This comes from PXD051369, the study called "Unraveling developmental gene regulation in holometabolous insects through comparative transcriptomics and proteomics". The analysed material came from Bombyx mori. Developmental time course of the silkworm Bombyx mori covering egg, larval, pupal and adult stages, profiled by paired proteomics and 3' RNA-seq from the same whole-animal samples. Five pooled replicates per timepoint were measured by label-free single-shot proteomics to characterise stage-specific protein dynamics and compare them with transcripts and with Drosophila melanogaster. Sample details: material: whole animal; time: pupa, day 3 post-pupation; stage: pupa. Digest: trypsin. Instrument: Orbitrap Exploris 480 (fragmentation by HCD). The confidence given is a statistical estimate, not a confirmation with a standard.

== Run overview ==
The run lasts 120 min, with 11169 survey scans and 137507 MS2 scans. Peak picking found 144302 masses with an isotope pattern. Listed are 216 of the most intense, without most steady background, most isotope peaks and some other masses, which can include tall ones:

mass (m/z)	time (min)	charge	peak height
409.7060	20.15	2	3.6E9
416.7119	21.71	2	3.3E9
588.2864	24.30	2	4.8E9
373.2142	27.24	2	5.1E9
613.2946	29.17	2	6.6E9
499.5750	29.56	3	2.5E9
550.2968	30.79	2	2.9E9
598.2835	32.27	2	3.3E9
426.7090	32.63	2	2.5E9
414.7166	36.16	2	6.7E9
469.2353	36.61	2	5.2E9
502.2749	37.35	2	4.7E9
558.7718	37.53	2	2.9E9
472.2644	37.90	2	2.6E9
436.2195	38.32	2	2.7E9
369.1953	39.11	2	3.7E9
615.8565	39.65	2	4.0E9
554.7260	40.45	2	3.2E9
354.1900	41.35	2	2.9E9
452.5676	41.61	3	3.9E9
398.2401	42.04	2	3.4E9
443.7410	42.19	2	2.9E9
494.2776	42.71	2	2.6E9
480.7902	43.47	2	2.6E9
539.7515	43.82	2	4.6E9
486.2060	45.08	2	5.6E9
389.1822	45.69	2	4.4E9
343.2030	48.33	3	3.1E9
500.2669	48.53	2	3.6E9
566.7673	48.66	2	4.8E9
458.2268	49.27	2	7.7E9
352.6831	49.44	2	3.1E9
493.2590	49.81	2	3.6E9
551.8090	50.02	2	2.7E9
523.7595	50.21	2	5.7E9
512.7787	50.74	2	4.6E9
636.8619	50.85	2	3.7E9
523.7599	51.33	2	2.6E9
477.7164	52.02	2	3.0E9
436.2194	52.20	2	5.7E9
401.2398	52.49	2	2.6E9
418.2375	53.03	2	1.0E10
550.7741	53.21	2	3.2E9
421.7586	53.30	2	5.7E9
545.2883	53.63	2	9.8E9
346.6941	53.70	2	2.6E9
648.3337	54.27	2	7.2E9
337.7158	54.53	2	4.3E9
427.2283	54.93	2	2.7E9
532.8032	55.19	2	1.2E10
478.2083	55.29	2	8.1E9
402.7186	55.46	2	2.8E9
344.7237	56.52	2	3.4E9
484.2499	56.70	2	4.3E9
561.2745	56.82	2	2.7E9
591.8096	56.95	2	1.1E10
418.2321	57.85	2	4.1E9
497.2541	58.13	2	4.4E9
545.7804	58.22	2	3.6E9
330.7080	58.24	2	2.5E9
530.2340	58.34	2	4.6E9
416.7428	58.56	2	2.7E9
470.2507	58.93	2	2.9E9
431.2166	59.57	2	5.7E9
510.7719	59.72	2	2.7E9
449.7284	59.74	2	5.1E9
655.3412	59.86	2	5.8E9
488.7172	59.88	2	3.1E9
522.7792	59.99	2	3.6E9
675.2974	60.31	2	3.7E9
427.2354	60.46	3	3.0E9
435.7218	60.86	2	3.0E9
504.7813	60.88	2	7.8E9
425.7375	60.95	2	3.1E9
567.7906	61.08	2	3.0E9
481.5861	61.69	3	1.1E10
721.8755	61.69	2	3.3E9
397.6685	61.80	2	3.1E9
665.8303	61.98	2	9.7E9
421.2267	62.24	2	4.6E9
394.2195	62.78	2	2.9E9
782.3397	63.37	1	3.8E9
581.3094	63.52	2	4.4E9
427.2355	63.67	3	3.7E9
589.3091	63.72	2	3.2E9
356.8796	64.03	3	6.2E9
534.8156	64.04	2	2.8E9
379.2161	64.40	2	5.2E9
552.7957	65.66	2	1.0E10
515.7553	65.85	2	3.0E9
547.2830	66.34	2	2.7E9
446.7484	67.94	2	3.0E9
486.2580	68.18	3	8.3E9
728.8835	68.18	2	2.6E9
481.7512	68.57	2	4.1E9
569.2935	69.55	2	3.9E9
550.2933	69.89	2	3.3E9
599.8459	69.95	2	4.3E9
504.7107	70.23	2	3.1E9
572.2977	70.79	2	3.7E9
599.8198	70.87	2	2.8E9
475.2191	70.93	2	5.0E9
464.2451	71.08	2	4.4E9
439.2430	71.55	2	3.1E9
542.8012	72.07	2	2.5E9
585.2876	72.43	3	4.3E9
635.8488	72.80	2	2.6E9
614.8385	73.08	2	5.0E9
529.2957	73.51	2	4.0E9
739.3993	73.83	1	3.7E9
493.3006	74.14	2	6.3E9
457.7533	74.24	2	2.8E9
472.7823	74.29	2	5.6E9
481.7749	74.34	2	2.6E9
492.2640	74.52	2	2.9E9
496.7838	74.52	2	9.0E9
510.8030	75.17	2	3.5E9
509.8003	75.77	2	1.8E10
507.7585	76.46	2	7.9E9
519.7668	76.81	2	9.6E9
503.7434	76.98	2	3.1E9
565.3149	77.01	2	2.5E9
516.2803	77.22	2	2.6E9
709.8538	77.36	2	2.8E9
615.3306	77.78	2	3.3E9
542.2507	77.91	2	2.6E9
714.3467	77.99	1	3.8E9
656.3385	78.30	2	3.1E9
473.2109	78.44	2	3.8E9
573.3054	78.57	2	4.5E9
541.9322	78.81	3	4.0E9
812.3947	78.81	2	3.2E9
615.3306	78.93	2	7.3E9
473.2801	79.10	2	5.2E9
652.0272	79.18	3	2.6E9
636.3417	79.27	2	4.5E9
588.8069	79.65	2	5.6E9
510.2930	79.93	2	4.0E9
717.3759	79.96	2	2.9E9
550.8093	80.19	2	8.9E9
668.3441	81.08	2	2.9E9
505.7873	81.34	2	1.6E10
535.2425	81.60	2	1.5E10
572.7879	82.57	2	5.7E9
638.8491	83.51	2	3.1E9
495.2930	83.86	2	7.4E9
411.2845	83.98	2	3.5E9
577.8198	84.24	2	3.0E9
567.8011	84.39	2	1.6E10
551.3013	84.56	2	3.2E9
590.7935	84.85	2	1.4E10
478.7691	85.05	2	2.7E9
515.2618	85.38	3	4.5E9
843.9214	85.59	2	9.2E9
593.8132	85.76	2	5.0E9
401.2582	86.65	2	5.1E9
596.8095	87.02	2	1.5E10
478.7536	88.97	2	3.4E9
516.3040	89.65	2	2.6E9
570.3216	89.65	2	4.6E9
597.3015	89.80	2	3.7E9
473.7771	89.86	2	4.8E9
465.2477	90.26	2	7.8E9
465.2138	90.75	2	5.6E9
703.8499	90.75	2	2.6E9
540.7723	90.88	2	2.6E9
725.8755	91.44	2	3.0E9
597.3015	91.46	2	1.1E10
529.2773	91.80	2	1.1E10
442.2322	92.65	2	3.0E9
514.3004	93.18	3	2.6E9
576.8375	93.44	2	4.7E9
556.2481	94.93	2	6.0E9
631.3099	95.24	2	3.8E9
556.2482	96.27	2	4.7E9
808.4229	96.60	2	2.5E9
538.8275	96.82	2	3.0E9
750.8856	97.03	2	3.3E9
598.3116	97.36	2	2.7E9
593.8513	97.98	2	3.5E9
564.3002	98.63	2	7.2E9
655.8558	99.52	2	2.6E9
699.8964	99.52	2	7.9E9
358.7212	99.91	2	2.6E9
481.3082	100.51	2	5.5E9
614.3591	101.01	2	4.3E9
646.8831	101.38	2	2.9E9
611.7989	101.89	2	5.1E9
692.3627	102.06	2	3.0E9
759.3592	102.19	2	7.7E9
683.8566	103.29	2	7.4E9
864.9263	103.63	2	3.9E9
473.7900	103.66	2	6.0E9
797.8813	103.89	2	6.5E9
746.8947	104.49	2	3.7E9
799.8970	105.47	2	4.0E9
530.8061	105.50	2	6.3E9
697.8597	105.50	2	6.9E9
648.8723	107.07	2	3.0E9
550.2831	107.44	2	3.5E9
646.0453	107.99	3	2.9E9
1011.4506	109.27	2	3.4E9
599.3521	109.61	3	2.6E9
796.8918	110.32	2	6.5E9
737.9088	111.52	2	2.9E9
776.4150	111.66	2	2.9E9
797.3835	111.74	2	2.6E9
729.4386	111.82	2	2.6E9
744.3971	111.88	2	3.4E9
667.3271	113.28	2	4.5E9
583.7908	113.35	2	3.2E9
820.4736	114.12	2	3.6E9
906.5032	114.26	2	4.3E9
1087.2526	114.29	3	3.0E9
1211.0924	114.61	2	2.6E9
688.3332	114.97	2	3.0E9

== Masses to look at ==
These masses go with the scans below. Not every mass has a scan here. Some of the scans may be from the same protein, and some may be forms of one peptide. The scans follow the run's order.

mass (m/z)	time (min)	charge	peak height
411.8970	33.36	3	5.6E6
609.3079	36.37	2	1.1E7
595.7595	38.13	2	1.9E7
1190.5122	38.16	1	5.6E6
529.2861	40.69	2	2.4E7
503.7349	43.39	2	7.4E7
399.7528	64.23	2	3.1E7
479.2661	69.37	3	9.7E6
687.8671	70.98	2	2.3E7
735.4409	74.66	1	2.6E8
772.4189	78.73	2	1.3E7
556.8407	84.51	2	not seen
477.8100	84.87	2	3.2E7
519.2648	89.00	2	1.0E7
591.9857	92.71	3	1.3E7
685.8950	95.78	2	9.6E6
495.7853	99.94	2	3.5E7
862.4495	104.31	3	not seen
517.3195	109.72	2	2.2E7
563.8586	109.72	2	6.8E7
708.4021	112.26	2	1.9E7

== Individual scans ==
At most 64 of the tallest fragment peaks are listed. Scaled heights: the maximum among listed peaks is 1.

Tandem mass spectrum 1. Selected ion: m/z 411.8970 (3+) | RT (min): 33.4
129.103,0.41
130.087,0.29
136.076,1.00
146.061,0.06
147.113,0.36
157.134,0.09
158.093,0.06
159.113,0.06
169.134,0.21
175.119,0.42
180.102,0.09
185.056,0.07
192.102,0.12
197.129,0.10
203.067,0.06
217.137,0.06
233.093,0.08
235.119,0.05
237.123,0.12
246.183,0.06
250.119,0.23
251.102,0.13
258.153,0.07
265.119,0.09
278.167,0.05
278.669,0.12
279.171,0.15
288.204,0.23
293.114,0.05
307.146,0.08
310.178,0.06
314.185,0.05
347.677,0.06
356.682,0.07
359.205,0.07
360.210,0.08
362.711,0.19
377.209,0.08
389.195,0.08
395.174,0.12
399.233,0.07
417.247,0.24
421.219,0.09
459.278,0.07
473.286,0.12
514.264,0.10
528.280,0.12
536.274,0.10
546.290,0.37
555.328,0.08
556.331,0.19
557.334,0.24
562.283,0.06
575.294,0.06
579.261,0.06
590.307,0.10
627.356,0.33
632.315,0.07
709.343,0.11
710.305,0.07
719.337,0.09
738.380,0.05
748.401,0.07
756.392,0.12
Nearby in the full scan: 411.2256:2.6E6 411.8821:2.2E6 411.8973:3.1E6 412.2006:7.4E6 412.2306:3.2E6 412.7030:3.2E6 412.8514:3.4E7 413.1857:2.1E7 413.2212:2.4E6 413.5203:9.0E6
Match: HPPGHSVIYVK
Probability: 99%
From: Alpha-carbonic anhydrase domain-containing protein (A0A8R1WES8)
Assigned peaks: 136.076 [imm Y], 129.103 [y1-H2O], 147.113 [y1], 130.087 [y1-NH3], 307.146 [b6 2+], 389.195 [b4], 356.682 [b7 2+], 575.294 [int PPGHSV], 246.183 [y2], 347.677 [b7-H2O 2+], 235.119 [b2]

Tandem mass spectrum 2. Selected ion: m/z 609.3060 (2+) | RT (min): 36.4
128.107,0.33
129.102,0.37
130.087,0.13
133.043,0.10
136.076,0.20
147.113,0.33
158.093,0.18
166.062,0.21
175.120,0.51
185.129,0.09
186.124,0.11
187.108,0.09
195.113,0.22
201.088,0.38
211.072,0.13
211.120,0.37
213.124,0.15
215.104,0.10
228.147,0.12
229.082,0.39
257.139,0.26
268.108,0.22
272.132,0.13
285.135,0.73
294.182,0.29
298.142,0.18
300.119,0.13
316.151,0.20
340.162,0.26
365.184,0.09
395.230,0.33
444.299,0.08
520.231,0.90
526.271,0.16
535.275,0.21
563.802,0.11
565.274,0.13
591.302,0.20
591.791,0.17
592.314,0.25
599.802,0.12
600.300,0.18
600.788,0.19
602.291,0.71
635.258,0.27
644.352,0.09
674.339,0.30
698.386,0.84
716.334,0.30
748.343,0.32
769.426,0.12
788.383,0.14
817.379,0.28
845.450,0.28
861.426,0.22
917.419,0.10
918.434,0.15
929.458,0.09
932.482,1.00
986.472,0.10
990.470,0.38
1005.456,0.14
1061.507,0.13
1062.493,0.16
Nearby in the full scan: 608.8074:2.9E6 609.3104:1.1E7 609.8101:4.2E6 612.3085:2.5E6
Match: FHSGNTEGLVR isolated at M+1
Probability: 35%
Alternatives: VSC[Carbamidomethyl]GAVAAGAAAGR (30%)
More than one sequence is compatible with the scan.
Assigned peaks for the leading candidate: 932.482 [y9], 285.135 [b2], 175.120 [y1], 845.450 [y8], 257.139 [a2], 535.275 [y10 2+], 600.300 [precursor-NH3 2+], 158.093 [y1-NH3], 526.271 [y10-H2O 2+], 599.802 [precursor-H2O 2+], 444.299 [y4]

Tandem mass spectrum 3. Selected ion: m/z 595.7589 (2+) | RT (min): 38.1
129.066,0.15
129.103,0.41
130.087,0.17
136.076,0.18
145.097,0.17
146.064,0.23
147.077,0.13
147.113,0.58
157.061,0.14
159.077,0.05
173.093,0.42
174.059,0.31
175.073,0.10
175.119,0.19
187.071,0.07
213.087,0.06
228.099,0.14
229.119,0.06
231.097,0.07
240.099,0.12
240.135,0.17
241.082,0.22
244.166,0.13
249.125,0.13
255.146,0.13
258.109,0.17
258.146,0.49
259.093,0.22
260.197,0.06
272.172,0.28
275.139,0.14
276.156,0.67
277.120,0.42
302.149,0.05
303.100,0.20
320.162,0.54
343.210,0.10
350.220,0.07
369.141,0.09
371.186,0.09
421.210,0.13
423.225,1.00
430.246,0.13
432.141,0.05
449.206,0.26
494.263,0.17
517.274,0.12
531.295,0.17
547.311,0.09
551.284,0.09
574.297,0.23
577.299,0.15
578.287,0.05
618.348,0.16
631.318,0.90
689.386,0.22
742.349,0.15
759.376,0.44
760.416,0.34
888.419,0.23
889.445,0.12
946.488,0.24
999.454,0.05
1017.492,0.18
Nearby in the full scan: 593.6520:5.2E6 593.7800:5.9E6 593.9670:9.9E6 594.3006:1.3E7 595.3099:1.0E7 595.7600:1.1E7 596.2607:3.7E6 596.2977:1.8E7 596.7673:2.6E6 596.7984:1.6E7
Match: [Acetyl]-MEEQGGSSAPR
Probability: 99%
From: V-SNARE coiled-coil homology domain-containing protein (101741305, A0A8R1WIA8)
Assigned peaks: 631.318 [y7], 759.376 [y8], 174.059 [b1], 272.172 [y2], 146.064 [a1], 888.419 [y9], 574.297 [y6], 303.100 [b2], 175.119 [y1], 742.349 [y8-NH3], 255.146 [y2-NH3], 430.246 [y4], 517.274 [y5], 343.210 [y3], 371.186 [y8-H2O 2+], 999.454 [y10-H2O], 432.141 [b3]
Looks chimeric with: SSAGEAAASAELK/2 at m/z 596.30, with 147.113 [y1], 175.073 [b2], 260.197 [y2], 547.311 [y5], 618.348 [y6], 689.386 [y7], 946.488 [y10]

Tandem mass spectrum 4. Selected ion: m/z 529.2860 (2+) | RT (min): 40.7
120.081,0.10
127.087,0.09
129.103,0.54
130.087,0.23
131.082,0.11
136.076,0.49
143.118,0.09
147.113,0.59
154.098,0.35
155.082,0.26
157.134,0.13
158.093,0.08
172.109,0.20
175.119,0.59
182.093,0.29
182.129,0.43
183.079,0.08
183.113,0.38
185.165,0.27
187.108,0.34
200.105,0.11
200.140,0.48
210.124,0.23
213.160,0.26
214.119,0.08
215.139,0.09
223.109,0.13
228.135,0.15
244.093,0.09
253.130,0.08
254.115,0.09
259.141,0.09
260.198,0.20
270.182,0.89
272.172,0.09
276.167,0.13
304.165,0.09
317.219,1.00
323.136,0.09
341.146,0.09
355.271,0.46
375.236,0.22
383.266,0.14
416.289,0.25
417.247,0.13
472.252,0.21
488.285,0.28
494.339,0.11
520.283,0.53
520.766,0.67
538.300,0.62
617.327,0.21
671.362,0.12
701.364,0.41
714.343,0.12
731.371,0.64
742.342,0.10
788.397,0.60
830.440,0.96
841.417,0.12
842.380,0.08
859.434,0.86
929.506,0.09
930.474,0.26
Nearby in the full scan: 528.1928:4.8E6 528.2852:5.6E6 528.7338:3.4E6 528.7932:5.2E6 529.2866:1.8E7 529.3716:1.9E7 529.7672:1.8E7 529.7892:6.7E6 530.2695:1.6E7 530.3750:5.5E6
Match: QVVNEAIER
Probability: 99%
From: AP-1 complex subunit gamma (A0A8R2R069)
Assigned peaks: 830.440 [y7], 731.371 [y6], 175.119 [y1], 520.283 [precursor-H2O 2+], 200.140 [a2], 488.285 [y4], 210.124 [b2-H2O], 617.327 [y5], 228.135 [b2], 417.247 [y3], 714.343 [y6-NH3], 304.165 [y2], 929.506 [y8], 158.093 [y1-NH3]
Looks chimeric with: QAASYYVTR/2 at m/z 529.77, with 200.105 [b2], 276.167 [y2], 375.236 [y3], 538.300 [y4], 701.364 [y5], 788.397 [y6], 859.434 [y7], 930.474 [y8]

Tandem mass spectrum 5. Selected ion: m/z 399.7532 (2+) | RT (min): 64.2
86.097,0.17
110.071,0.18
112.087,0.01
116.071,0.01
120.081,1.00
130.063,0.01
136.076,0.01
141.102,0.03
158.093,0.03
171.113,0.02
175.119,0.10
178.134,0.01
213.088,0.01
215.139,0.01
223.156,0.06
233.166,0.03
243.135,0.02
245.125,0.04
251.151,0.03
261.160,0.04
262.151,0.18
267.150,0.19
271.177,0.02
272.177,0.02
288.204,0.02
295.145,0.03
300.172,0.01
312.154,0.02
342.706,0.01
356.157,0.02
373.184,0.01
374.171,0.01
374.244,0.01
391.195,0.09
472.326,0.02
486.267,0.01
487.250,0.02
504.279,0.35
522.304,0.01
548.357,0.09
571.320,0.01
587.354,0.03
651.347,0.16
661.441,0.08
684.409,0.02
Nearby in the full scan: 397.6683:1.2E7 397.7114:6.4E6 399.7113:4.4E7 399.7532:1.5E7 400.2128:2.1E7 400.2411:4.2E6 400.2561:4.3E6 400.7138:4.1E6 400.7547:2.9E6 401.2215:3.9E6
Match: LDPALIR isolated at M+1
Probability: 25%
Alternatives: IPDIIAR isolated at M+1 (20%); LDPLALR isolated at M+1 (20%)
More than one sequence is compatible with the scan.
Assigned peaks for the leading candidate: 86.097 [imm L/I], 175.119 [y1], 158.093 [y1-NH3], 288.204 [y2], 271.177 [y2-NH3], 472.326 [y4], 684.409 [y6], 342.706 [y6 2+], 112.087 [imm R-NH3]

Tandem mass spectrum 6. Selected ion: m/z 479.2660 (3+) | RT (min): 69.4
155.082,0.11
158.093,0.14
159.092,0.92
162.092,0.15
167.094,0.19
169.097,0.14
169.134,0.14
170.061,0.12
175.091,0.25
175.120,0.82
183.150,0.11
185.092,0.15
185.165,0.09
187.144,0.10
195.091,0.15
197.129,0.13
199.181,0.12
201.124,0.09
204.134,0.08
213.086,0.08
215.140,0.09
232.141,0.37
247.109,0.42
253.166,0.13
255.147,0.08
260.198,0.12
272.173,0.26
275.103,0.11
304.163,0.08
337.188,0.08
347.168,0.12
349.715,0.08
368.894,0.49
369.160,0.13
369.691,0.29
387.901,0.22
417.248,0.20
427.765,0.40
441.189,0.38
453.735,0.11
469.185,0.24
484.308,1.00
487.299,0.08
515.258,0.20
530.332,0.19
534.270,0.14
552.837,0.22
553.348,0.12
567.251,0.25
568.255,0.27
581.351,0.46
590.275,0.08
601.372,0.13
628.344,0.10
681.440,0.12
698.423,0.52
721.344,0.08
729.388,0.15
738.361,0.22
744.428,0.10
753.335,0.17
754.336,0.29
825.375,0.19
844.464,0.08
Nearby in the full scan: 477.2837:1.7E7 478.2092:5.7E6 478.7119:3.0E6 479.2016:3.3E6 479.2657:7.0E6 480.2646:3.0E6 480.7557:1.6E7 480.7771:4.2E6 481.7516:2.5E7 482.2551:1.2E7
Match: [Gln->pyro-Glu]-QYGHLRPALLER
Probability: 99%
From: AP-1 complex subunit gamma (A0A8R2R069)
Assigned peaks: 484.308 [y8 2+], 175.120 [y1], 698.423 [y6], 368.894 [y9 3+], 581.351 [y10 2+], 247.109 [a2], 427.765 [y7 2+], 441.189 [a4], 369.691 [b6 2+], 469.185 [b4], 552.837 [y9 2+], 387.901 [y10 3+], 417.248 [y3], 167.094 [int GH-CO], 530.332 [y4], 195.091 [int GH], 169.097 [int PA], 158.093 [y1-NH3], 601.372 [y5], 275.103 [b2], 453.735 [b8 2+], 349.715 [y6 2+], 304.163 [y2], 721.344 [b6-NH3]

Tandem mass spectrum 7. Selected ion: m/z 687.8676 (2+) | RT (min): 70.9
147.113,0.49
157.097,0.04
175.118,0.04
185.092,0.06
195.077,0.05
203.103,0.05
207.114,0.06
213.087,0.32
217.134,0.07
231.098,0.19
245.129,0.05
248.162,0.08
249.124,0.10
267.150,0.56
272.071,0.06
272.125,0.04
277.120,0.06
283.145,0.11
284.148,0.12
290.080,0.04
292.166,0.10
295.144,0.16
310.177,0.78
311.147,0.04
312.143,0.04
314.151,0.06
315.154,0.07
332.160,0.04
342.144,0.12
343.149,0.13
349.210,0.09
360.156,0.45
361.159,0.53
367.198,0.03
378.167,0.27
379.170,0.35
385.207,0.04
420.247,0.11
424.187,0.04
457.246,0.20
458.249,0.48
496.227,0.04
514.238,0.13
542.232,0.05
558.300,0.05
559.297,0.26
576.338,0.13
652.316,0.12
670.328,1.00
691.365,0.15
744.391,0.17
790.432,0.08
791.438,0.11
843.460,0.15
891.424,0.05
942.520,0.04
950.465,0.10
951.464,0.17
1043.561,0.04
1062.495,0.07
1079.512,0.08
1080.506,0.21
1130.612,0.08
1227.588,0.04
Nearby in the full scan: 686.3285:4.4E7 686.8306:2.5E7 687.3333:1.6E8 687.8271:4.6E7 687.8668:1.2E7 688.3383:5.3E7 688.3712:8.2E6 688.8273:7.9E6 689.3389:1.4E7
Match: FPSTVVGPNDTIK
Probability: 99%
From: Fumarylacetoacetase-like C-terminal domain-containing protein (101736048, A0A8R1WKC2)
Assigned peaks: 147.113 [y1], 744.391 [y7], 843.460 [y8], 1130.612 [y11], 217.134 [a2], 314.151 [b3-H2O], 245.129 [b2], 385.207 [int PSTV], 1043.561 [y10], 332.160 [b3], 942.520 [y9]

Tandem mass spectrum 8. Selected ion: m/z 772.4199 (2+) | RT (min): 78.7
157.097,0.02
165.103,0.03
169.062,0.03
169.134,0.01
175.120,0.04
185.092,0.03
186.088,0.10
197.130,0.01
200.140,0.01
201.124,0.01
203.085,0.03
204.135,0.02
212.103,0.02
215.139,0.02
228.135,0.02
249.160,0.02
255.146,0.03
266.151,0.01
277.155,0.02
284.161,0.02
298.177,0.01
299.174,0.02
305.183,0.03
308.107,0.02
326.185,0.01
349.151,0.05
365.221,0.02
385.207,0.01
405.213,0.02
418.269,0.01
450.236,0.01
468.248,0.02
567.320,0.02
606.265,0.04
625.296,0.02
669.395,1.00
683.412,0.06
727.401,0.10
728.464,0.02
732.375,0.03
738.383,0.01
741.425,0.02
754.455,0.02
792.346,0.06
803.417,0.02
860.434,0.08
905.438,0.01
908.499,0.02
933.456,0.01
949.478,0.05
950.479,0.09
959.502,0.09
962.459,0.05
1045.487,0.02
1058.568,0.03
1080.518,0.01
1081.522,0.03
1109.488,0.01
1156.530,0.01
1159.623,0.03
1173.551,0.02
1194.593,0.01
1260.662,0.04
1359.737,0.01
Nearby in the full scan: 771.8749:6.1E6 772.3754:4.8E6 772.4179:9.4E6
Match: SPVTTVVGAPMEVTR
Probability: 90%
From: Acyltransferase (MOGAT2, A0A0G3EZA8)
Assigned peaks: 959.502 [y9], 860.434 [y8], 175.120 [y1], 1260.662 [y12], 1058.568 [y10], 1159.623 [y11], 185.092 [b2], 732.375 [y6], 468.248 [b5-H2O], 284.161 [b3], 157.097 [a2], 803.417 [y7], 567.320 [b6-H2O], 741.425 [b8], 1359.737 [y13], 385.207 [b4], 266.151 [b3-H2O]

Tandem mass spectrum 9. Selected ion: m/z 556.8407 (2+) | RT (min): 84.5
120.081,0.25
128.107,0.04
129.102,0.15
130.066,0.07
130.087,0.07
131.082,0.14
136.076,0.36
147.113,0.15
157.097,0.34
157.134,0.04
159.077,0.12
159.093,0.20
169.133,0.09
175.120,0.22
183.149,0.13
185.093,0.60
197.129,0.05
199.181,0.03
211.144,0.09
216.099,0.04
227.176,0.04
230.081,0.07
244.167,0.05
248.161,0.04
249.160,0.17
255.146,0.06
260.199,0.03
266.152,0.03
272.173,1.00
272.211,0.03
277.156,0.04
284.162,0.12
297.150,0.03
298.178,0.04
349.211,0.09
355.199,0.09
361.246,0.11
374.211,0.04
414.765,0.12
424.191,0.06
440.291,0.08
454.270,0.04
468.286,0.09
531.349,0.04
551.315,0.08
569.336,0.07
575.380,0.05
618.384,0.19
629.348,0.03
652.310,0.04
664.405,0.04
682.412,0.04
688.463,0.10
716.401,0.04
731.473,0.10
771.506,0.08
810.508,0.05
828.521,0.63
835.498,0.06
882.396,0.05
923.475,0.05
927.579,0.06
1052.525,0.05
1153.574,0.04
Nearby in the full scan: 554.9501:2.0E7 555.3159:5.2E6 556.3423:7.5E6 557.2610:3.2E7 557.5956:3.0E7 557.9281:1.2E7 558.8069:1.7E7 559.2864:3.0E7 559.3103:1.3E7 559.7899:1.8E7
Match: SPVPLSGITLK isolated at M+1
Probability: 99%
From: Fumarylacetoacetase-like C-terminal domain-containing protein (101736048, A0A8R1WKC2)
Assigned peaks: 828.521 [y8], 185.093 [b2], 157.097 [a2], 618.384 [y6], 147.113 [y1], 129.102 [y1-H2O], 284.162 [b3], 414.765 [y8 2+], 361.246 [y3], 731.473 [y7], 355.199 [int PLSG], 468.286 [int PLSGI], 130.087 [y1-NH3], 927.579 [y9], 810.508 [y8-H2O], 531.349 [y5], 298.178 [int PLS], 266.152 [b3-H2O], 260.199 [y2]

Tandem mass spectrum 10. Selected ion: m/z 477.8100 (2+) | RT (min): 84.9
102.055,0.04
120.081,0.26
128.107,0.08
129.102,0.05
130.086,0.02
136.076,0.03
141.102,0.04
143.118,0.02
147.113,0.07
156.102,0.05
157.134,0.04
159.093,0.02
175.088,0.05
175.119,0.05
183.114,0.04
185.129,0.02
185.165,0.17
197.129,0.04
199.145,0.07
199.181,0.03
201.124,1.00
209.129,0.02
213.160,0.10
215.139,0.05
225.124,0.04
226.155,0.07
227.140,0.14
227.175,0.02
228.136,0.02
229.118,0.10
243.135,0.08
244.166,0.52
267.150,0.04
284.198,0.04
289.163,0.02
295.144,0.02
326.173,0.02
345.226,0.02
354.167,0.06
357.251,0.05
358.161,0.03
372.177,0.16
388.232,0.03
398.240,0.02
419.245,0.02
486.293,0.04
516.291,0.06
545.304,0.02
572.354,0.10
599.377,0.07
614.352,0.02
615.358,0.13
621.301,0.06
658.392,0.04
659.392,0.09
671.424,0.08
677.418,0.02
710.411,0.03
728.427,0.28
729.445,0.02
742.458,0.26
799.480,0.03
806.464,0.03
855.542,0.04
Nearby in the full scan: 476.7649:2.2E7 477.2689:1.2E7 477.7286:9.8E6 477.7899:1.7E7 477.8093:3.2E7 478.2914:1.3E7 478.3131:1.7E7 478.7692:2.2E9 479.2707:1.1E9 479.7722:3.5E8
Match: VLAVNILGR
Probability: 99%
From: AP-1 complex subunit gamma (A0A8R2R069)
Assigned peaks: 742.458 [y7], 185.165 [a2], 213.160 [b2], 572.354 [y5], 671.424 [y6], 175.119 [y1], 855.542 [y8], 284.198 [b3], 345.226 [y3]
Looks chimeric with: DIELEIPK/2 at m/z 478.77, with 147.113 [y1], 229.118 [b2], 244.166 [y2], 357.251 [y3], 358.161 [b3], 486.293 [y4], 599.377 [y5]

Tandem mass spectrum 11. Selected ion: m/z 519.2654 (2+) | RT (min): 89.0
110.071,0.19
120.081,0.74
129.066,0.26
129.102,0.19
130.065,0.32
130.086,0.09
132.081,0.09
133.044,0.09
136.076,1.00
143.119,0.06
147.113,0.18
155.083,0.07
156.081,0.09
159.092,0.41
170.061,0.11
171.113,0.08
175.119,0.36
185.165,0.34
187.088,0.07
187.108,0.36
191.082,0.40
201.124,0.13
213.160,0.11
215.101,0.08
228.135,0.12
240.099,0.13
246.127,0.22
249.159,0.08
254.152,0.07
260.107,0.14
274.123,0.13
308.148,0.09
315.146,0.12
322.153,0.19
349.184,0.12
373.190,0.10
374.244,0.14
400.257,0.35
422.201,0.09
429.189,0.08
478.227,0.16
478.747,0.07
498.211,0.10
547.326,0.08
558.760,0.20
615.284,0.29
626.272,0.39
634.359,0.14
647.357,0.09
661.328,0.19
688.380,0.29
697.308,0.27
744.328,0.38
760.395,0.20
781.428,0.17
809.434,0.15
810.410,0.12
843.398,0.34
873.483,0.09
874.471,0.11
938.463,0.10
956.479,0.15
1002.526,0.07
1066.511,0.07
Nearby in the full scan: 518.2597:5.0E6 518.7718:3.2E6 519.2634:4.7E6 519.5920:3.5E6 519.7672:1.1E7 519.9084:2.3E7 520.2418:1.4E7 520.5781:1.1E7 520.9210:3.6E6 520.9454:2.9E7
Match: YWWQNLK
Probability: 65%
From: V-SNARE coiled-coil homology domain-containing protein (101741305, A0A8R1WIA8), if the peptide is right
Assigned peaks: 136.076 [imm Y], 159.092 [imm W], 688.380 [y5], 322.153 [a2], 129.102 [y1-H2O], 147.113 [y1], 374.244 [y3], 874.471 [y6], 130.086 [y1-NH3]
Looks chimeric with: DVYLGAGALAGAYC[Carbamidomethyl]R/3 at m/z 519.59, with 175.119 [y1], 215.101 [b2], 498.211 [y3], 626.272 [y5], 697.308 [y6], 1066.511 [y11]

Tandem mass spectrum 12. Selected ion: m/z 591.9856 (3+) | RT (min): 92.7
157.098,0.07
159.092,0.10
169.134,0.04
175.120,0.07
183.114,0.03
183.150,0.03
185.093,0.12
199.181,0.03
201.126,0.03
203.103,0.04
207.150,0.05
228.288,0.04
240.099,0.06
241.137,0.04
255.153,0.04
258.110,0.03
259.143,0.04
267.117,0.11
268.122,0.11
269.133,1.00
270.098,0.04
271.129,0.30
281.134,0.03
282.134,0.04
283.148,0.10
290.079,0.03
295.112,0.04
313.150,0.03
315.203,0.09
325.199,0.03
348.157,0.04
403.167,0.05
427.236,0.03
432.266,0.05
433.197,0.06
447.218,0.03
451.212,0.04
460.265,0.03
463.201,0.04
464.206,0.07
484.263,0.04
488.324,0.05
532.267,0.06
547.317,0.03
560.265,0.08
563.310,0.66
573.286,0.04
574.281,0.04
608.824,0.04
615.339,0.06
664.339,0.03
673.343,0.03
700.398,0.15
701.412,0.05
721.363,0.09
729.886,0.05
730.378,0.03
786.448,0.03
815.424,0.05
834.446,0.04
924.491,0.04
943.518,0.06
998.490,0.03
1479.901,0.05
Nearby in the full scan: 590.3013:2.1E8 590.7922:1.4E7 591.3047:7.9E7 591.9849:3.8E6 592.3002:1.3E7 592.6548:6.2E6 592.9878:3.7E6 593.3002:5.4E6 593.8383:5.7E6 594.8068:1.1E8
Match: TTILEC[Carbamidomethyl]LKDPDISIR
Probability: 99%
From: AP-1 complex subunit gamma (A0A8R2R069)
Assigned peaks: 700.398 [y6], 185.093 [b2-H2O], 721.363 [y12-NH3 2+], 175.120 [y1], 943.518 [y8], 729.886 [y12 2+], 815.424 [y7], 488.324 [y4], 608.824 [y10 2+], 203.103 [b2], 673.343 [y11 2+], 664.339 [y11-H2O 2+]

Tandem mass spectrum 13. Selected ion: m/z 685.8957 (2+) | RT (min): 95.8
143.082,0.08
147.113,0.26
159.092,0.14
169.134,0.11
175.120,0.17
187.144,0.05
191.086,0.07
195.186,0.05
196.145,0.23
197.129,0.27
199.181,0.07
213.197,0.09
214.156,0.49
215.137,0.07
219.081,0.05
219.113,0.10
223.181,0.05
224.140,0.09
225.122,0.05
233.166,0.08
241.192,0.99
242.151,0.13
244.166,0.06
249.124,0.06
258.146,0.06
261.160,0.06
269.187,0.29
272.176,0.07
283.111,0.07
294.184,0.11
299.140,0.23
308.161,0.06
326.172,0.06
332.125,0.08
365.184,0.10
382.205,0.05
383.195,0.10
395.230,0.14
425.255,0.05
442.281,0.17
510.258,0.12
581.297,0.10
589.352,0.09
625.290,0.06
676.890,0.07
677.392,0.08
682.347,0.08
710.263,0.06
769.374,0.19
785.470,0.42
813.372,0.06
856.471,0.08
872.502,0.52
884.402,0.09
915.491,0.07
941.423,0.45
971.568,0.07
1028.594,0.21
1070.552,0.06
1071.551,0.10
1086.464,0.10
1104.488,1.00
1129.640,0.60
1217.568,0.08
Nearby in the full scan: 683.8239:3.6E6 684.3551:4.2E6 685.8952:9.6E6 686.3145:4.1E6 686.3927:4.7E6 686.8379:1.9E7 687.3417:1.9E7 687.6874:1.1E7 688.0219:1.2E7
Match: QITGVSPVFPLGR
Probability: 99%
From: Acyltransferase (MOGAT2, A0A0G3EZA8)
Assigned peaks: 1129.640 [y11], 872.502 [y8], 214.156 [a2], 785.470 [y7], 1028.594 [y10], 442.281 [y4], 175.120 [y1], 242.151 [b2], 383.195 [b4-NH3], 224.140 [b2-H2O], 589.352 [y5], 677.392 [precursor-H2O 2+ iso1], 676.890 [precursor-H2O 2+], 971.568 [y9], 258.146 [int TGV], 326.172 [b3-NH3], 225.122 [b2-NH3], 425.255 [y4-NH3]

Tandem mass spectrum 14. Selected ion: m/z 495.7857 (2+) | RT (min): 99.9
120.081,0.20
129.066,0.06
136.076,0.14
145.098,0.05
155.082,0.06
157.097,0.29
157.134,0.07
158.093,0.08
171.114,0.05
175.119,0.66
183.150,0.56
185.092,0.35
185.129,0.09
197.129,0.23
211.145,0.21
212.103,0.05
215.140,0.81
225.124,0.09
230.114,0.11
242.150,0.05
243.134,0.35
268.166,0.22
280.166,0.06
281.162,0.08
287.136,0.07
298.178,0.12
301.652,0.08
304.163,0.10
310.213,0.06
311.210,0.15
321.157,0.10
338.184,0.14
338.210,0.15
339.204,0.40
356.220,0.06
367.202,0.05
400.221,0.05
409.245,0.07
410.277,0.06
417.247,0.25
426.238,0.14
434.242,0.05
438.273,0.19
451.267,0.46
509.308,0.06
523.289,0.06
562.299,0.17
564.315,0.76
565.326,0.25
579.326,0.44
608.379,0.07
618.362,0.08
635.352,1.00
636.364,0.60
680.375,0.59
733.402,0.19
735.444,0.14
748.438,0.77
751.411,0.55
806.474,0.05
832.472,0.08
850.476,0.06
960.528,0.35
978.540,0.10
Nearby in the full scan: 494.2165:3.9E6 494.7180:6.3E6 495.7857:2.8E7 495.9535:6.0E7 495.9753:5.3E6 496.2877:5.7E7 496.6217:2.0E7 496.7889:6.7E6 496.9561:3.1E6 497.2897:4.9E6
Match: ELLAFLER
Probability: 99%
From: AP-1 complex subunit gamma (A0A8R2R069)
Assigned peaks: 635.352 [y5], 215.140 [a2], 748.438 [y6], 564.315 [y4], 175.119 [y1], 243.134 [b2], 417.247 [y3], 120.081 [imm F], 338.210 [b3-H2O], 304.163 [y2], 225.124 [b2-H2O], 158.093 [y1-NH3], 287.136 [y2-NH3], 409.245 [b4-H2O], 356.220 [b3], 400.221 [y3-NH3]
Looks chimeric with: SPIPLGAVATQLYR/3 at m/z 495.95, with 185.092 [b2], 298.178 [b3], 338.184 [y2], 451.267 [y3], 579.326 [y4], 680.375 [y5], 735.444 [b8], 751.411 [y6], 806.474 [b9], 850.476 [y7], 978.540 [y9]

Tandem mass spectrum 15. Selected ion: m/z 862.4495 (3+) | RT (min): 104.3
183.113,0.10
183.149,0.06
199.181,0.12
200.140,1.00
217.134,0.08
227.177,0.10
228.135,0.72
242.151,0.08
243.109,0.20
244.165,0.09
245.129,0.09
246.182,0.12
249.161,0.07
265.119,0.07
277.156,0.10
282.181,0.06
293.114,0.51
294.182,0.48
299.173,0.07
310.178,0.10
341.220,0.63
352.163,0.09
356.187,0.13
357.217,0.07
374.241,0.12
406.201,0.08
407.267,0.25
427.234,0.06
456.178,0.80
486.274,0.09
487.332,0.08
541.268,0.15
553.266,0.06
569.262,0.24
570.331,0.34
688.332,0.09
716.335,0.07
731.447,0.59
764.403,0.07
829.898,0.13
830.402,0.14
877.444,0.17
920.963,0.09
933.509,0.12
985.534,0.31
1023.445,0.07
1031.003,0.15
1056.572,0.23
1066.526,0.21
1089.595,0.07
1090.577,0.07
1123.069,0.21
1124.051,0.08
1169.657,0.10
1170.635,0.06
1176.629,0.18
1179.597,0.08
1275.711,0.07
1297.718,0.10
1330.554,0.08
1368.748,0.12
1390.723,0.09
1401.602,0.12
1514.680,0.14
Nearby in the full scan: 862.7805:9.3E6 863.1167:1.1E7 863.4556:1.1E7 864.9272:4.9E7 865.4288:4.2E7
Match: NLILAGYSPEHDVSGVSDPFLQVK
Probability: 99%
From: AP-1 complex subunit gamma (A0A8R2R069)
Assigned peaks: 200.140 [a2], 228.135 [b2], 341.220 [b3], 731.447 [y6], 1066.526 [y20 2+], 1123.069 [y21 2+], 1176.629 [y11], 877.444 [y16 2+], 1031.003 [y19 2+], 933.509 [y8], 199.181 [int LI-CO], 246.182 [y2], 374.241 [y3], 227.177 [int LI], 1390.723 [y13], 244.165 [y4 2+], 486.274 [int PFLQ], 245.129 [int PF], 920.963 [y17 2+], 352.163 [int HDV], 242.151 [int LQ], 217.134 [int PF-CO], 1179.597 [y22 2+], 487.332 [y4], 1275.711 [y12], 1089.595 [y10], 764.403 [y14 2+], 357.217 [y3-NH3]

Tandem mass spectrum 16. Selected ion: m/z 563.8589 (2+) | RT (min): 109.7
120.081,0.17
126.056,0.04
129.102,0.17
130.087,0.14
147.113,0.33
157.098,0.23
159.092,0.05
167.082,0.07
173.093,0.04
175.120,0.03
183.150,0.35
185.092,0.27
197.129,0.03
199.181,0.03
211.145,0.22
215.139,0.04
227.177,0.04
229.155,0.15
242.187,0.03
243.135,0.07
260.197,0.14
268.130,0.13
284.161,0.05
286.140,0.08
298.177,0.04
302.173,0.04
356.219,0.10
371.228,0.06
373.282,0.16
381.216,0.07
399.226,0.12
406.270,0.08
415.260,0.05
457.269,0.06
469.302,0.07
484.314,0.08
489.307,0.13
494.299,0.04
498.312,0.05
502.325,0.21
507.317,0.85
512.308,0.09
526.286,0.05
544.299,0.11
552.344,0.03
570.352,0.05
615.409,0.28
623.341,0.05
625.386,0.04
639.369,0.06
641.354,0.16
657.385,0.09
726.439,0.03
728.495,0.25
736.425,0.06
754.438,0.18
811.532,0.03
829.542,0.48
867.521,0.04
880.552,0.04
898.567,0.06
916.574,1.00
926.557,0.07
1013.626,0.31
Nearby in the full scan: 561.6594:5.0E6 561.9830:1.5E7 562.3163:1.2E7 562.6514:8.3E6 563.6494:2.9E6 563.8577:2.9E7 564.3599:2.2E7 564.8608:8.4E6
Match: LPSTLIELLK
Probability: 99%
From: Fumarylacetoacetase-like C-terminal domain-containing protein (101736048, A0A8R1WKC2)
Assigned peaks: 916.574 [y8], 507.317 [y9 2+], 829.542 [y7], 183.150 [a2], 147.113 [y1], 1013.626 [y9], 615.409 [y5], 185.092 [int PS], 728.495 [y6], 157.098 [int PS-CO], 211.145 [b2], 502.325 [y4], 754.438 [b7], 129.102 [y1-H2O], 373.282 [y3], 641.354 [int PSTLIE], 130.087 [y1-NH3], 260.197 [y2], 268.130 [int PST-H2O], 399.226 [b4], 356.219 [int LIE], 512.308 [b5], 286.140 [int PST], 406.270 [y7-H2O 2+], 484.314 [y4-H2O], 243.135 [int IE], 167.082 [int PS-H2O], 381.216 [b4-H2O], 469.302 [int LIEL], 898.567 [y8-H2O], 736.425 [b7-H2O], 457.269 [int TLIE], 371.228 [a4], 415.260 [int STLI], 284.161 [int STL-H2O], 498.312 [y9-H2O 2+], 867.521 [b8], 227.177 [int LI], 494.299 [b5-H2O], 302.173 [int STL], 298.177 [b3], 215.139 [int TL], 726.439 [a7], 199.181 [int LI-CO], 197.129 [int TL-H2O], 811.532 [y7-H2O], 242.187 [y2-H2O]

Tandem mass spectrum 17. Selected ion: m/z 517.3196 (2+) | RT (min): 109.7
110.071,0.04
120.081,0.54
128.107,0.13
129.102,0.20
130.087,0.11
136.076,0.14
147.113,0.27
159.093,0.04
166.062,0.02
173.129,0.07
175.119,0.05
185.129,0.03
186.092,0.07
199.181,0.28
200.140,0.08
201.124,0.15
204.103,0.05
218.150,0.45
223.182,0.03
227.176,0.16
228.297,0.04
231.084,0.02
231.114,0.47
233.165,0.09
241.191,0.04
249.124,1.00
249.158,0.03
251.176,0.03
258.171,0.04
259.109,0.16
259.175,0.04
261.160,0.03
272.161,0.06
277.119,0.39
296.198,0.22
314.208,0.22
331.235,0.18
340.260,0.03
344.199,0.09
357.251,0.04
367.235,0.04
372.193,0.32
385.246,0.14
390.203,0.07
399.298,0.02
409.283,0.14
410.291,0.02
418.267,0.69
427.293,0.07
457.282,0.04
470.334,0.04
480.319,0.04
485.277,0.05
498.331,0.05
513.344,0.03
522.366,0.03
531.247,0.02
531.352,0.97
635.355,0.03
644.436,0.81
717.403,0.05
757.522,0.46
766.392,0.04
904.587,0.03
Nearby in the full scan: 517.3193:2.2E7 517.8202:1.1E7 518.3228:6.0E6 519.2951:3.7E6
Match: EFLLLSLAK
Probability: 99%
From: AP-1 complex subunit gamma (A0A8R2R069)
Assigned peaks: 249.124 [a2], 531.352 [y5], 644.436 [y6], 418.267 [y4], 120.081 [imm F], 757.522 [y7], 218.150 [y2], 277.119 [b2], 372.193 [b3-H2O], 199.181 [int LL-CO], 147.113 [y1], 314.208 [y3-NH3], 129.102 [y1-H2O], 331.235 [y3], 227.176 [int LL], 259.109 [b2-H2O], 201.124 [y2-NH3], 385.246 [int LSLA], 130.087 [y1-NH3], 233.165 [int FL-CO], 200.140 [y2-H2O], 390.203 [b3], 427.293 [int LLLS], 272.161 [int SLA], 485.277 [b4-H2O], 340.260 [int LLL], 261.160 [int FL], 513.344 [y5-H2O], 185.129 [int LA], 904.587 [y8]

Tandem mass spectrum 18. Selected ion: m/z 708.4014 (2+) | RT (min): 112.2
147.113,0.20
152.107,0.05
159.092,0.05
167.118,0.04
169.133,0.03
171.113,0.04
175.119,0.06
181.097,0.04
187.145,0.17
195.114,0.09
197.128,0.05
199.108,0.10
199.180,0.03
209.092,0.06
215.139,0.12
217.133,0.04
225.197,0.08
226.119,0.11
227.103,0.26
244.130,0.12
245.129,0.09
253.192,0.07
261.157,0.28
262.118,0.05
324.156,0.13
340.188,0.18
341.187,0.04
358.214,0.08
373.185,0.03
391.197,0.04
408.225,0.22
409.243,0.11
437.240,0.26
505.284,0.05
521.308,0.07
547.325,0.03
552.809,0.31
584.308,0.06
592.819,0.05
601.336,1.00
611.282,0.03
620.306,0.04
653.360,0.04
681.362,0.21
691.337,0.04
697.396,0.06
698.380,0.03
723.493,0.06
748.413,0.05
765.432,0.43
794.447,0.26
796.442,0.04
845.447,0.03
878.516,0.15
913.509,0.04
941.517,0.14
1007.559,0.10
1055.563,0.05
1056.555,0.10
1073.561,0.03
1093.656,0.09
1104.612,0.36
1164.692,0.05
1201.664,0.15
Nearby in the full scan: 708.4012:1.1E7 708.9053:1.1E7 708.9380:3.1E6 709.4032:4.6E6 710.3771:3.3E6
Match: LTPPELPFIFNK
Probability: 99%
From: Fumarylacetoacetase-like C-terminal domain-containing protein (101736048, A0A8R1WKC2)
Assigned peaks: 601.336 [y10 2+], 765.432 [y6], 1104.612 [y9], 552.809 [y9 2+], 261.157 [y2], 437.240 [int PPEL], 227.103 [int PE], 408.225 [y3], 681.362 [int PPELPF], 147.113 [y1], 340.188 [int PEL], 187.145 [a2], 1201.664 [y10], 878.516 [y7], 324.156 [int PPE], 215.139 [b2], 244.130 [y2-NH3], 409.243 [b4], 1007.559 [y8], 199.108 [int TP], 195.114 [int PP], 245.129 [int PF], 358.214 [int LPF], 521.308 [y4], 697.396 [int PELPFI], 209.092 [int PE-H2O], 584.308 [int PELPF], 262.118 [int FN], 505.284 [int PFIF], 197.128 [b2-H2O], 592.819 [y10-NH3 2+], 217.133 [int PF-CO], 171.113 [int TP-CO], 391.197 [y3-NH3], 167.118 [int PP-CO], 181.097 [int TP-H2O]

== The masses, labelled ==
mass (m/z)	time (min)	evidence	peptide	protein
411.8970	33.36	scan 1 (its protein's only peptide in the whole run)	HPPGHSVIYVK	Alpha-carbonic anhydrase domain-containing protein (A0A8R1WES8) (rests on one peptide)
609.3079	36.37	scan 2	FHSGNTEGLVR isolated at M+1 (only a guess)	-
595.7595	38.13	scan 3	[Acetyl]-MEEQGGSSAPR	V-SNARE coiled-coil homology domain-containing protein (A0A8R1WIA8)
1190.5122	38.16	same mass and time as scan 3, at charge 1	[Acetyl]-MEEQGGSSAPR	V-SNARE coiled-coil homology domain-containing protein (A0A8R1WIA8)
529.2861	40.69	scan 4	QVVNEAIER	AP-1 complex subunit gamma (A0A8R2R069)
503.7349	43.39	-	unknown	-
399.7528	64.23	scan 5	LDPALIR isolated at M+1 (only a guess)	-
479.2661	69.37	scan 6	[Gln->pyro-Glu]-QYGHLRPALLER	AP-1 complex subunit gamma (A0A8R2R069)
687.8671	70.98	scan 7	FPSTVVGPNDTIK	Fumarylacetoacetase-like C-terminal domain-containing protein (A0A8R1WKC2)
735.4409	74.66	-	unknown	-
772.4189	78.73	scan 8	SPVTTVVGAPMEVTR	MOGAT2
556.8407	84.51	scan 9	SPVPLSGITLK isolated at M+1	Fumarylacetoacetase-like C-terminal domain-containing protein (A0A8R1WKC2)
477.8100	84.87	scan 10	VLAVNILGR	AP-1 complex subunit gamma (A0A8R2R069)
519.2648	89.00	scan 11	YWWQNLK (uncertain)	V-SNARE coiled-coil homology domain-containing protein (A0A8R1WIA8), if the peptide is right
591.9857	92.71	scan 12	TTILEC[Carbamidomethyl]LKDPDISIR	AP-1 complex subunit gamma (A0A8R2R069)
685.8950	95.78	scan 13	QITGVSPVFPLGR	MOGAT2
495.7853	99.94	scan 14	ELLAFLER	AP-1 complex subunit gamma (A0A8R2R069)
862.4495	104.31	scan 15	NLILAGYSPEHDVSGVSDPFLQVK	AP-1 complex subunit gamma (A0A8R2R069)
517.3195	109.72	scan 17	EFLLLSLAK	AP-1 complex subunit gamma (A0A8R2R069)
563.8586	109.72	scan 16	LPSTLIELLK	Fumarylacetoacetase-like C-terminal domain-containing protein (A0A8R1WKC2)
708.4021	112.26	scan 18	LTPPELPFIFNK	Fumarylacetoacetase-like C-terminal domain-containing protein (A0A8R1WKC2)

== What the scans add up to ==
- Scans 4, 6, 10, 12, 14, 15 and 17: 7 peptides of AP-1 complex subunit gamma (A0A8R2R069). These scans cover residues 32-40, 273-296, 355-363, 396-410, 432-439, 588-596 and 638-649 of its 895 residues.
- Scans 7, 9, 16 and 18: 4 peptides of Fumarylacetoacetase-like C-terminal domain-containing protein (101736048, A0A8R1WKC2). These scans cover residues 34-43, 57-67 and 92-116 of its 285 residues.
- Scans 8 and 13: 2 peptides of Acyltransferase (MOGAT2, A0A0G3EZA8). These scans cover residues 269-281 and 295-309 of its 352 residues.